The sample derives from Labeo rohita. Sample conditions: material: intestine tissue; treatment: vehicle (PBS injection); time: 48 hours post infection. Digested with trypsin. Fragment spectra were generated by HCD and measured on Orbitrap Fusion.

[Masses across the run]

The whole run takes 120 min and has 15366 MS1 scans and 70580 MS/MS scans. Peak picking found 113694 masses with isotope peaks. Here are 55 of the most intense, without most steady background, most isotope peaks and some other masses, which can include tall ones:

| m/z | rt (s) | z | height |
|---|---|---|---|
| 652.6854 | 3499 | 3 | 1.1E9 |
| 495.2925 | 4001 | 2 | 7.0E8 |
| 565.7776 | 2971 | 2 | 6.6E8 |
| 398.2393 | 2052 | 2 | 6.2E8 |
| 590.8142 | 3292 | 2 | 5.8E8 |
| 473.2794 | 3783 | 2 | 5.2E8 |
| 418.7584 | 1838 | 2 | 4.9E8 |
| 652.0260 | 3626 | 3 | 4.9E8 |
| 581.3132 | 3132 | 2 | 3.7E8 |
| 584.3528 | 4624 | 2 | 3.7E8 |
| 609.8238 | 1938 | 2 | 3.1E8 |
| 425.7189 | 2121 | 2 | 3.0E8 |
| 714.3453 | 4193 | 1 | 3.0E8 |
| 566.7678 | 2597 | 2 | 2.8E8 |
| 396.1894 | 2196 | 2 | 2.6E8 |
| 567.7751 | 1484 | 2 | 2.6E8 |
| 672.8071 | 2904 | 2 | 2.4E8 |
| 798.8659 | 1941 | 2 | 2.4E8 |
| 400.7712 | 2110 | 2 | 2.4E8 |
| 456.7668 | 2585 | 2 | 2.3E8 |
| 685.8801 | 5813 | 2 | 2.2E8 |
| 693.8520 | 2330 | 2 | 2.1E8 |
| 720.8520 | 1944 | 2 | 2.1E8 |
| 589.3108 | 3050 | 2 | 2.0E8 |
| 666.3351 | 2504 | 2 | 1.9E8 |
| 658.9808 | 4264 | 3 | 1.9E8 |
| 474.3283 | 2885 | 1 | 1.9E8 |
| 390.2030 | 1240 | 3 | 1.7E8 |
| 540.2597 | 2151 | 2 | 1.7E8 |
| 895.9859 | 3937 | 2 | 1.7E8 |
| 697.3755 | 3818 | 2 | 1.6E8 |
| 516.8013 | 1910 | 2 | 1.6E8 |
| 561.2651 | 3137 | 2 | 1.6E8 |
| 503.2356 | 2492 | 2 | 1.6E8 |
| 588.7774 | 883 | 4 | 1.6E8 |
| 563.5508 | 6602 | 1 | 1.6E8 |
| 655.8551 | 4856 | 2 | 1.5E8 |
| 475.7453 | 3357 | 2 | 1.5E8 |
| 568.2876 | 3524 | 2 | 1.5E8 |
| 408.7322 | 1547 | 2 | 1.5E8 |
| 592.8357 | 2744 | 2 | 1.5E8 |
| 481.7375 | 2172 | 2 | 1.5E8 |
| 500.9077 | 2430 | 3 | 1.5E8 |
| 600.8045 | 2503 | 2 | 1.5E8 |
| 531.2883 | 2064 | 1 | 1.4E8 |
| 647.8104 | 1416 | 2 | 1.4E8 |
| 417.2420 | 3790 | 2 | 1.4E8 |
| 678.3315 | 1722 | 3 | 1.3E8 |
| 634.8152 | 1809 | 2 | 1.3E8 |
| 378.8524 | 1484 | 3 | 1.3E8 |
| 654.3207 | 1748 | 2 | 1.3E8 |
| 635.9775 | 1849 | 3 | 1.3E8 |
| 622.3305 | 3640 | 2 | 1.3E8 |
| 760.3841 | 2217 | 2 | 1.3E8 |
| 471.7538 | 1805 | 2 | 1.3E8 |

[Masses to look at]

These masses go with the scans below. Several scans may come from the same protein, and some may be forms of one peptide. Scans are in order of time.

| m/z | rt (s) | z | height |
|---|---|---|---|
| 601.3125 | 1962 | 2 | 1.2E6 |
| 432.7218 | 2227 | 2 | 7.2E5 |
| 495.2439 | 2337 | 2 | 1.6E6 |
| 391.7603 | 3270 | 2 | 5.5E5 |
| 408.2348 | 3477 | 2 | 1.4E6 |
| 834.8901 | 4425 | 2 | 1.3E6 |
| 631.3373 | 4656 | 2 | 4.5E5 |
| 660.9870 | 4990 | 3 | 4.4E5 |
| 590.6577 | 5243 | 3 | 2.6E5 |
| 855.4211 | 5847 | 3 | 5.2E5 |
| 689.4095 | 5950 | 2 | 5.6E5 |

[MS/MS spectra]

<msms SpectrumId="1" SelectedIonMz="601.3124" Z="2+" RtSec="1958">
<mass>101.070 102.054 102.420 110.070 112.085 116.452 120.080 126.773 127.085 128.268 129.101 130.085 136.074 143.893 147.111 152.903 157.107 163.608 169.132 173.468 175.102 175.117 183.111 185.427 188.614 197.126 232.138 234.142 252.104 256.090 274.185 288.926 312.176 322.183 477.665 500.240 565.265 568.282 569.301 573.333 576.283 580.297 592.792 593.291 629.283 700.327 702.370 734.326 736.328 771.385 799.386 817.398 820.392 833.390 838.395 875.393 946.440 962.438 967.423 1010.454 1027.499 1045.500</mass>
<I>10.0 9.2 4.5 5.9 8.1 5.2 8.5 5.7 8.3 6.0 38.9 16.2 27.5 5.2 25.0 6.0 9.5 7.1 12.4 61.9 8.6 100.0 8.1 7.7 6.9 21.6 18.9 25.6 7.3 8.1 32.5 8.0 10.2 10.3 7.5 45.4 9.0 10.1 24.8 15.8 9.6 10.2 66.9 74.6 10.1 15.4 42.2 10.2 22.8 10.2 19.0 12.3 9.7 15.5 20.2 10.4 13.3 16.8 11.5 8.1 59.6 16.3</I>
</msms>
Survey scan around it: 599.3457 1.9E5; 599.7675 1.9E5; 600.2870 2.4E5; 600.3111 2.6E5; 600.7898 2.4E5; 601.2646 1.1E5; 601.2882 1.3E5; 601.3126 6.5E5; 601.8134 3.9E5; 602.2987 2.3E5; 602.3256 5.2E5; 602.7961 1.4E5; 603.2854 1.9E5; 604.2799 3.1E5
Match: RVEDEAVLDR
Conf.: 99%
Assignments: y1 +R = 175.117, y5 = 573.333, y6 +E = 702.370, y7 +D = 817.398, y8 +E = 946.440, y9 +V = 1045.500, b4 = 500.240, b5 +E = 629.283, b6 +A = 700.327, b7 +V = 799.386, b9 +LD = 1027.499, y1-H2O = 157.107, precursor-NH3++ = 592.792, immonium E = 102.054, immonium R-NH3 = 112.085, precursor-NH3++ isotope = 593.291

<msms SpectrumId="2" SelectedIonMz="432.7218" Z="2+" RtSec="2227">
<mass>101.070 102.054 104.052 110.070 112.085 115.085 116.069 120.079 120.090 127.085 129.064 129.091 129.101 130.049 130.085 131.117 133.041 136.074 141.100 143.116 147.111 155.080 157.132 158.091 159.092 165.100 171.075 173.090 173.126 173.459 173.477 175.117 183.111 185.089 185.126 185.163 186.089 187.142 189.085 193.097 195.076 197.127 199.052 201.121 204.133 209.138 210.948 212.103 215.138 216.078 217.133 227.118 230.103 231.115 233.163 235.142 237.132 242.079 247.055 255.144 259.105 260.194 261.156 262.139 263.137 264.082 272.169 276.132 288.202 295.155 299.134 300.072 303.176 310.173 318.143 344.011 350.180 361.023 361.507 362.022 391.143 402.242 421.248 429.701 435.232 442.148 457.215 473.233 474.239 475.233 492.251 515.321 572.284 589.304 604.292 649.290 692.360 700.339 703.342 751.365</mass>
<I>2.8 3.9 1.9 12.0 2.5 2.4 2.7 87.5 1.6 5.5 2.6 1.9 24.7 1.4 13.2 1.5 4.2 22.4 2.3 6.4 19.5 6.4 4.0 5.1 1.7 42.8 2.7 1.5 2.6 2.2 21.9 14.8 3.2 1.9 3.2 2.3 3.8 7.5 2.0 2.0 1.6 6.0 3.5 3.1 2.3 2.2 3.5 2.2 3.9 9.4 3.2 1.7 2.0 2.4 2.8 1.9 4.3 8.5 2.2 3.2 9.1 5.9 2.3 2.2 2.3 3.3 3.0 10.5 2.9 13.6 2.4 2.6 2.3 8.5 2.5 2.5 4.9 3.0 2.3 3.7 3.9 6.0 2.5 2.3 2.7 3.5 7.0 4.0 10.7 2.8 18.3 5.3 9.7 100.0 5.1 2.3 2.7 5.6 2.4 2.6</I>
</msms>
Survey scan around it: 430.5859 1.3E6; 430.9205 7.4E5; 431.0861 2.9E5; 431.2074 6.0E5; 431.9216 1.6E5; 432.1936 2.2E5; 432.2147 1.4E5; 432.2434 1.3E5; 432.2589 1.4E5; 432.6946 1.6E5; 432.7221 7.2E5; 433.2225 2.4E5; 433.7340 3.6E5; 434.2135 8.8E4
Match: FQPGYRP
Conf.: 95%
Assignments: y1 +P = 116.069, y2 +R = 272.169, y3 +Y = 435.232, y4 +G = 492.251, y5 +P = 589.304, y5++ = 295.155, b2 +FQ = 276.132, y2-NH3 = 255.144, y4-H2O = 474.239, y6-NH3 = 700.339, b2-NH3 = 259.105, int PG-CO = 127.085, int PG = 155.080, int PGY = 318.143, immonium Q = 101.070, immonium R-NH3 = 112.085, immonium F = 120.079, immonium Y = 136.074

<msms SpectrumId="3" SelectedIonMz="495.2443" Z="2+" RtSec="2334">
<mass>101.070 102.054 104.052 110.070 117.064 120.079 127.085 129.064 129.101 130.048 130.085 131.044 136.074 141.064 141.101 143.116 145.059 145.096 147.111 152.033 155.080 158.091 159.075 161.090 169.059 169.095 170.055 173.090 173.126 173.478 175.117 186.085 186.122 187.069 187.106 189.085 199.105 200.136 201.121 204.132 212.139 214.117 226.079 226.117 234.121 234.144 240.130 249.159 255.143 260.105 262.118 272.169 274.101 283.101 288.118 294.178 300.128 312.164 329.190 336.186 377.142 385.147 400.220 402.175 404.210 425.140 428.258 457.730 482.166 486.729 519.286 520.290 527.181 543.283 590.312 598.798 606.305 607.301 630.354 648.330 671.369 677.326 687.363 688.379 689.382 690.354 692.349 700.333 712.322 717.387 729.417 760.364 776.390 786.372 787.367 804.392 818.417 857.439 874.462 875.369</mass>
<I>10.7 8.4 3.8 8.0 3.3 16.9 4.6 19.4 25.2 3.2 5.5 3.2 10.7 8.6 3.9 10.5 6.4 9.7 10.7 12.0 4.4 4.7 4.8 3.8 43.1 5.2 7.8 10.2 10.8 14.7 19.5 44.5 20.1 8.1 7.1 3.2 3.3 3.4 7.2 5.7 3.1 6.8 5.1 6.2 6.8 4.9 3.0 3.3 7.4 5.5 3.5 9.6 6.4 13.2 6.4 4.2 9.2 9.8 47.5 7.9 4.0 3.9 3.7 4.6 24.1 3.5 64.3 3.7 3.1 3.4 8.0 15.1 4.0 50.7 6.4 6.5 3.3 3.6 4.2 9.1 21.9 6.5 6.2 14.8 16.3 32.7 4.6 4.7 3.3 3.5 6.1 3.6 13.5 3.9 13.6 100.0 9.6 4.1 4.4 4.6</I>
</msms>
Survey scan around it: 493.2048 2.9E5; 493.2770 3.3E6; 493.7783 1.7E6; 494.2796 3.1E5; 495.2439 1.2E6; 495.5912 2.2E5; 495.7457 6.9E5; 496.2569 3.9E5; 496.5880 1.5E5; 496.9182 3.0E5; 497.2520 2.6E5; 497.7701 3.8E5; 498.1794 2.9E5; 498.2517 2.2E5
Match: GQNFDVGPR
Conf.: 99%
Assignments: y1 +R = 175.117, y2 +P = 272.169, y3 +G = 329.190, y4 +V = 428.258, y5 +D = 543.283, y6 +F = 690.354, y7 +N = 804.392, b2 +GQ = 186.085, b3 +N = 300.128, y2-NH3 = 255.143, y3-NH3 = 312.164, y7-NH3 = 787.367, b2-NH3 = 169.059, b3-NH3 = 283.101, a2 = 158.091, precursor-NH3++ = 486.729, int GP-CO = 127.085, int GP = 155.080, int NF-CO = 234.121, int NF = 262.118, int NFD = 377.142, immonium Q = 101.070, immonium F = 120.079

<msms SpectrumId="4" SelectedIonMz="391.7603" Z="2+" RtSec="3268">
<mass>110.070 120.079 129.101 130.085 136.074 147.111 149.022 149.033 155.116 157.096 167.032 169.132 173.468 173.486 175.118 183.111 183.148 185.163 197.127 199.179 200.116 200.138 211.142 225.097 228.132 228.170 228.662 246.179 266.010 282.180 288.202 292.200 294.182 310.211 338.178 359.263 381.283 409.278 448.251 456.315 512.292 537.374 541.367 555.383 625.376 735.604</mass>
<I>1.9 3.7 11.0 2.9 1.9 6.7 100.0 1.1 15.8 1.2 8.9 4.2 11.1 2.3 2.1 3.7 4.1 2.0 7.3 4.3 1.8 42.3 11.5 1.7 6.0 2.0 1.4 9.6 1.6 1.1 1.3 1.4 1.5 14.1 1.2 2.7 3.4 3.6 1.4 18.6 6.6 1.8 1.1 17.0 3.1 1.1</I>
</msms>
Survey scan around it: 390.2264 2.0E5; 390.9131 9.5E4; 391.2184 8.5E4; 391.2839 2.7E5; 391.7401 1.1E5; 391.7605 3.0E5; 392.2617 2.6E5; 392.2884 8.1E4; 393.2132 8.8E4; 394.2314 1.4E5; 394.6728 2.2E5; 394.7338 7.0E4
Match: QVVPLVK
Conf.: 50%
Not ruled out: INVPLVK (35%)
Assignments (best match): y1 +K = 147.111, y2 +V = 246.179, y3 +L = 359.263, y4 +P = 456.315, y4++ = 228.662, y5 +V = 555.383, b2 +QV = 228.132, y1-H2O = 129.101, y1-NH3 = 130.085, y2-H2O = 228.170, a2 = 200.138, int VPL = 310.211, int VVPL = 409.278

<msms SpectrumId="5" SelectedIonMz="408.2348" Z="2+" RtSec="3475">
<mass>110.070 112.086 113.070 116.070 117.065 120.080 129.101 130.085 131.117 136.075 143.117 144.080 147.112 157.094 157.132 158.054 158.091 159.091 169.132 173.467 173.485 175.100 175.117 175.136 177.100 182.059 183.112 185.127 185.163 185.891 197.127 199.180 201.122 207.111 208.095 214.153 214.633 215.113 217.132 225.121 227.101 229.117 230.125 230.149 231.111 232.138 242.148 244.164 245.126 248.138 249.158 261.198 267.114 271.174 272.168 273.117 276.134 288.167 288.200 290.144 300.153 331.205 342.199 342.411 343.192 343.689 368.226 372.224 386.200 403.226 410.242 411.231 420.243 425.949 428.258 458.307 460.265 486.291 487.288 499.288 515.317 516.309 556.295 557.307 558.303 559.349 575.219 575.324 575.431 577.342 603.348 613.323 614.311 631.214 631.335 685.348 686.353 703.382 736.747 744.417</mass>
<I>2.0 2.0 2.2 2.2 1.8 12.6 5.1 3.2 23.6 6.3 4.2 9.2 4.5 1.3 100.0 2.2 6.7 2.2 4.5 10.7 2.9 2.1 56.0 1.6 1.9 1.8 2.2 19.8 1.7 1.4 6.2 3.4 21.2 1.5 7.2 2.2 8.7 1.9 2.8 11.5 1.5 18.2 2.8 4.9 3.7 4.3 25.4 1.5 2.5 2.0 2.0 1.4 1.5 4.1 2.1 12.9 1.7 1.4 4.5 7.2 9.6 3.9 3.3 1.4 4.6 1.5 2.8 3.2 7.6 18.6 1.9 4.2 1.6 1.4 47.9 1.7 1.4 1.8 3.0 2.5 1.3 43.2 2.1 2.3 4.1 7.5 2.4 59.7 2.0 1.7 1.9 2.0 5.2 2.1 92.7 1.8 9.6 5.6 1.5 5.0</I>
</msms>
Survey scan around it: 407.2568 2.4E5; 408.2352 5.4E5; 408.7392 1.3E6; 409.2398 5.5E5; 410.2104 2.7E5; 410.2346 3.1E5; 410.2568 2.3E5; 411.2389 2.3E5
Match: ALDLLDR
Conf.: 95%
Assignments: y1 +R = 175.117, y2 +D = 290.144, y3 +L = 403.226, y4 +L = 516.309, y5 +D = 631.335, y6 +L = 744.417, b2 +AL = 185.127, b3 +D = 300.153, y1-NH3 = 158.091, y2-NH3 = 273.117, y3-NH3 = 386.200, y4-NH3 = 499.288, y5-H2O = 613.323, y5-NH3 = 614.311, a2 = 157.132, int LD-CO = 201.122, int LD = 229.117, int LDL = 342.199, immonium R-NH3 = 112.086

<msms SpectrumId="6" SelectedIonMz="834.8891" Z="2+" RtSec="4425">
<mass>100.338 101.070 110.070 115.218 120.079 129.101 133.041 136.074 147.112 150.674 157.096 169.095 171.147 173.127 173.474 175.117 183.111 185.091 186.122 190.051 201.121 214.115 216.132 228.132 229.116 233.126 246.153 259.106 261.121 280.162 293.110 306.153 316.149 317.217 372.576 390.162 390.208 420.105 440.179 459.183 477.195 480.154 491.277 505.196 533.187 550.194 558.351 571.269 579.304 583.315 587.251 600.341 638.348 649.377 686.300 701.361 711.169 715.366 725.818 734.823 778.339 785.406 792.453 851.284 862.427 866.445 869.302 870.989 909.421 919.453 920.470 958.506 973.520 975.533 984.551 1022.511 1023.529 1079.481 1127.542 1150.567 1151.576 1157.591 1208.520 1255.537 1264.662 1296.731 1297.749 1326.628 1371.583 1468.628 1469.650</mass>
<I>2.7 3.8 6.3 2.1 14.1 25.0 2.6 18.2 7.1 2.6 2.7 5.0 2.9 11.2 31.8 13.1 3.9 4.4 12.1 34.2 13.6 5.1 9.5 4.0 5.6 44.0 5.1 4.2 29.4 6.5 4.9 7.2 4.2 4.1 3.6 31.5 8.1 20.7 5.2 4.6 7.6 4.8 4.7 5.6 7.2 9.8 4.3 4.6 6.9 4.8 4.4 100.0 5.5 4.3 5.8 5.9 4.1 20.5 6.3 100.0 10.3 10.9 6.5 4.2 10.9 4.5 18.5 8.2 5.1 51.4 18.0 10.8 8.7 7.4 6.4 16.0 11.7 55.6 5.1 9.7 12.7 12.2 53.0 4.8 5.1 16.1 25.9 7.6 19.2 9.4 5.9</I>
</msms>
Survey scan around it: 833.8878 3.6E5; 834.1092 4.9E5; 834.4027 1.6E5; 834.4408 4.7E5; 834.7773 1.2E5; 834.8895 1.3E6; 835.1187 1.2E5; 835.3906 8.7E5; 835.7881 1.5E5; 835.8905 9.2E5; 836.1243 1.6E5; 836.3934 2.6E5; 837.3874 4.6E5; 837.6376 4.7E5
Match: LSPYEC[+57.0215]GFDPLGSAR
Conf.: 99%
Assignments: y1 +R = 175.117, y2 +A = 246.153, y4 +GS = 390.208, y6 +PL = 600.341, y7 +D = 715.366, y8 +F = 862.427, y9 +G = 919.453, y10 +C[+57.0215] = 1079.481, y11 +E = 1208.520, y12 +Y = 1371.583, y12++ = 686.300, y13 +P = 1468.628, y13++ = 734.823, y14++ +S = 778.339, b2 +LS = 201.121, y6-NH3 = 583.315, y13-H2O++ = 725.818, b2-H2O = 183.111, b3-H2O = 280.162, a2 = 173.127, int SP-CO = 157.096, int SP = 185.091, int PY-CO = 233.126, int PY = 261.121, int YE = 293.110, int PYE = 390.162, int SPYE = 477.195, int PYEC[+57.0215] = 550.194, immonium F = 120.079, immonium C(cam) = 133.041, immonium Y = 136.074

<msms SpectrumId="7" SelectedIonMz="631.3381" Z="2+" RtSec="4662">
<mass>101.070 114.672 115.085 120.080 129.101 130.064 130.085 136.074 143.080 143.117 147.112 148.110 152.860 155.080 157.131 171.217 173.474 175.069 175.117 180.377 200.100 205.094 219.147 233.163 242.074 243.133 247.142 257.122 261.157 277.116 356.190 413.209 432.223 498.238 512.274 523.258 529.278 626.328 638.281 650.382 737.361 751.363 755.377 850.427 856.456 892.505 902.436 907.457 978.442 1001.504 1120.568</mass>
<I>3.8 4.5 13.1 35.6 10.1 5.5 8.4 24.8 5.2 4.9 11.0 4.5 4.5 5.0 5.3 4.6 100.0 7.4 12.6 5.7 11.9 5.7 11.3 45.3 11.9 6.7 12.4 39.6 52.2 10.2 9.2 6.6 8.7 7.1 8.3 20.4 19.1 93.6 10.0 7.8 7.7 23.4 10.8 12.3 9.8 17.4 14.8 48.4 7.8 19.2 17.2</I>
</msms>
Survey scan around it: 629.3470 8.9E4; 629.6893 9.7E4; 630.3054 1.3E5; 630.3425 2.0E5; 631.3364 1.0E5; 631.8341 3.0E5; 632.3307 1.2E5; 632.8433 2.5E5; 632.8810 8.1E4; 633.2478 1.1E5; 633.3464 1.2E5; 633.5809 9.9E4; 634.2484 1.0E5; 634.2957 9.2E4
Match: IFVFEPPPGMK
Conf.: 99%
Assignments: y1 +K = 147.112, y4 +PGM = 432.223, y5 +P = 529.278, y6 +P = 626.328, y8 +FE = 902.436, y9 +V = 1001.504, b2 +IF = 261.157, y1-H2O = 129.101, y1-NH3 = 130.085, y7-H2O = 737.361, a2 = 233.163, immonium F = 120.080

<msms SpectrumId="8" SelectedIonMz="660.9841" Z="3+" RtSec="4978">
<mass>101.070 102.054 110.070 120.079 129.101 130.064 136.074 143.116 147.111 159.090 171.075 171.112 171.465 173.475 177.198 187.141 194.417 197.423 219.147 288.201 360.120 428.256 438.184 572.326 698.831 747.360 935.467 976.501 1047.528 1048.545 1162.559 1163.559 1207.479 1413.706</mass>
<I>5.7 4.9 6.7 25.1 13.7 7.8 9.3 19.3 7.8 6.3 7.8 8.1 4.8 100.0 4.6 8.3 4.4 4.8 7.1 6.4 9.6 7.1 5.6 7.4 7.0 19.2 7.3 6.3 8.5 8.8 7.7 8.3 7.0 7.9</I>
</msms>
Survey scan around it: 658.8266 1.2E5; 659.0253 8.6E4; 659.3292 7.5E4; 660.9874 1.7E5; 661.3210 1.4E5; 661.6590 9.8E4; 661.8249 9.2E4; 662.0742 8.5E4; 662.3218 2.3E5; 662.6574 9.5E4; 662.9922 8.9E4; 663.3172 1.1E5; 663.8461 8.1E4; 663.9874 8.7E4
Match: GLTSEPSFDAEFQHFLR
Conf.: 99%
Assignments: y2 +LR = 288.201, y4 +HF = 572.326, y7 +EFQ = 976.501, y8 +A = 1047.528, y9 +D = 1162.559, y11++ +SF = 698.831, y12++ +P = 747.360, b2 +GL = 171.112, a2 = 143.116, immonium Q = 101.070, immonium E = 102.054, immonium H = 110.070, immonium F = 120.079, y9 isotope = 1163.559

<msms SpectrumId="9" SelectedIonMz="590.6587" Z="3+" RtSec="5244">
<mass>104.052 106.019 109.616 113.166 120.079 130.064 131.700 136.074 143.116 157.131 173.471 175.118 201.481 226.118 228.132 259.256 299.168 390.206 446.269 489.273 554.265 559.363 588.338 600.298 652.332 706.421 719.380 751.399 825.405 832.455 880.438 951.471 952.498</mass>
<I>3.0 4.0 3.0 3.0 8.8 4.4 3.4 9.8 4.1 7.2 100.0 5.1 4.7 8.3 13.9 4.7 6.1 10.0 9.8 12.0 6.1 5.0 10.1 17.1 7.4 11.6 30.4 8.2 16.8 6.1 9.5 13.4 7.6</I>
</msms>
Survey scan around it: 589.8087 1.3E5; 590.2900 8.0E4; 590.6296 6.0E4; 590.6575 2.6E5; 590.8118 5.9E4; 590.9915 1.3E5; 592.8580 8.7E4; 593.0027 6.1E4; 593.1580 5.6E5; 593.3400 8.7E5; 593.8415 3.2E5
Match: no confident match

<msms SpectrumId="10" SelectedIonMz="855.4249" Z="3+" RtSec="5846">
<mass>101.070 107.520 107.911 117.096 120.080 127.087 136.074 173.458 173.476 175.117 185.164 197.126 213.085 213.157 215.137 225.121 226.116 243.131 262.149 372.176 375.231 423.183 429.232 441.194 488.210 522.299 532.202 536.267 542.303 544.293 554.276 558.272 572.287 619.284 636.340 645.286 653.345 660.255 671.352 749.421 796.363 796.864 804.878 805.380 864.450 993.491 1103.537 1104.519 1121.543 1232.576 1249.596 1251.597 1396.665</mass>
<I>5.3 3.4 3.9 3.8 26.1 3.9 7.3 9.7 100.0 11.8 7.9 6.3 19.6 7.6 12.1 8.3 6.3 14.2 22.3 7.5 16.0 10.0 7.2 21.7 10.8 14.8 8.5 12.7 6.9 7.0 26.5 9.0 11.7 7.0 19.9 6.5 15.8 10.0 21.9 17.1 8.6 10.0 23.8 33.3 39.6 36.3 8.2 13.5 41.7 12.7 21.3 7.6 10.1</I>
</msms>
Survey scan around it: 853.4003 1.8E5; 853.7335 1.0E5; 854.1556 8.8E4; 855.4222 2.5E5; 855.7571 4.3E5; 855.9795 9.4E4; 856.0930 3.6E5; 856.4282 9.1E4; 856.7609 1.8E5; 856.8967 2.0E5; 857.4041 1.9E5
Match: EIESLVIGDPDFQQEDLNFLSR
Conf.: 75%
Assignments: y1 +R = 175.117, y2 +S = 262.149, y3 +L = 375.231, y4 +F = 522.299, y5 +N = 636.340, y6 +L = 749.421, y7 +D = 864.450, y8 +E = 993.491, y9 +Q = 1121.543, y10 +Q = 1249.596, y11 +F = 1396.665, y13++ +PD = 804.878, b2 +EI = 243.131, b3 +E = 372.176, b5 +SL = 572.287, b6 +V = 671.352, y9-H2O = 1103.537, y9-NH3 = 1104.519, y10-NH3 = 1232.576, y13-NH3++ = 796.363, b2-H2O = 225.121, b4-H2O = 441.194, b5-H2O = 554.276, b6-H2O = 653.345, a2 = 215.137, a5 = 544.293, int LV-CO = 185.164, int DP = 213.085, int LV = 213.157, int ESLV = 429.232, int PDFQ = 488.210, immonium Q = 101.070, immonium F = 120.080, y13-NH3++ isotope = 796.864, y13++ isotope = 805.380

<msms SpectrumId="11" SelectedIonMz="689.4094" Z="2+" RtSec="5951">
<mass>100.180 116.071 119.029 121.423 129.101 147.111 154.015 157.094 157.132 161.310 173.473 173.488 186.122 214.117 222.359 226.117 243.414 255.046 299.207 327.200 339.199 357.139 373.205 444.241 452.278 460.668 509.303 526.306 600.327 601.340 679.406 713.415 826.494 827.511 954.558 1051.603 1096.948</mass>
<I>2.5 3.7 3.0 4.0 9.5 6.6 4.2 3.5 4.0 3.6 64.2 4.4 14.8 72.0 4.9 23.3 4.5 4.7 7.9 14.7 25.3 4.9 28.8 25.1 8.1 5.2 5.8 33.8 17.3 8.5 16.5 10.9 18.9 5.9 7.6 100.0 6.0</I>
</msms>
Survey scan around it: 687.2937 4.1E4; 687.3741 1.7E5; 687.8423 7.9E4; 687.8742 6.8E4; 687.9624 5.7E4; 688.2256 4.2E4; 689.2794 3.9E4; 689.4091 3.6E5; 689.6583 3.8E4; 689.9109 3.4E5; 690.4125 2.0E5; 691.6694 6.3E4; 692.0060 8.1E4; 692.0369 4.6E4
Match: VGGIYTVIQTKAK
Conf.: 35%
Assignments: y1 +K = 147.111, y9 = 1051.603, y9++ = 526.306, b2 +VG = 157.094, b3 +G = 214.117, b4 +I = 327.200, a2 = 129.101, a3 = 186.122, a4 = 299.207

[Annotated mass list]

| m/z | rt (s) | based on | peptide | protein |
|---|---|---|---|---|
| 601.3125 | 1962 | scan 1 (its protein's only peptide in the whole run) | RVEDEAVLDR | Electrogenic sodium bicarbonate cotransporter 1-like isoform X6 (A0A498M049) (rests on one peptide) |
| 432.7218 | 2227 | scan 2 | FQPGYRP | mitogen-activated protein kinase (A0ABQ8MRC7) |
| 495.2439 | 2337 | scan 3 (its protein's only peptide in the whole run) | GQNFDVGPR | Mitogen-activated protein kinase (A0A498M6P1) (rests on one peptide) |
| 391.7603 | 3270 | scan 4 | QVVPLVK (only a guess) | - |
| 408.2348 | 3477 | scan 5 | ALDLLDR | a variant or close relative of mitogen-activated protein kinase (A0ABQ8MRC7) |
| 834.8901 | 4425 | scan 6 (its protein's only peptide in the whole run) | LSPYEC[+57.0215]GFDPLGSAR | ND3 (rests on one peptide) |
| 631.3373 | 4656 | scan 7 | IFVFEPPPGMK | Cytoplasmic dynein 1 heavy chain 1 isoform X2 (A0A498LBI5) |
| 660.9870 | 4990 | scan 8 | GLTSEPSFDAEFQHFLR | Cytoplasmic dynein 1 heavy chain 1 isoform X2 (A0A498LBI5) |
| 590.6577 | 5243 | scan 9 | unknown | - |
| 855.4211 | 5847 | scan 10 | EIESLVIGDPDFQQEDLNFLSR (uncertain) | - |
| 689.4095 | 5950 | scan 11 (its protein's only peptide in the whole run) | VGGIYTVIQTKAK (only a guess) | Glycogen [starch] synthase (A0A498MD49), if the peptide is right (rests on one peptide) |

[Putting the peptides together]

- Scans 2 and 5: 2 peptides of mitogen-activated protein kinase (H4Q32_003269, A0ABQ8MRC7) or of its close relatives.
- Scans 7 and 8: 2 peptides of Cytoplasmic dynein 1 heavy chain 1 isoform X2 (ROHU_033325, A0A498LBI5). These scans cover residues 607-623 and 857-867 of its 1065 residues.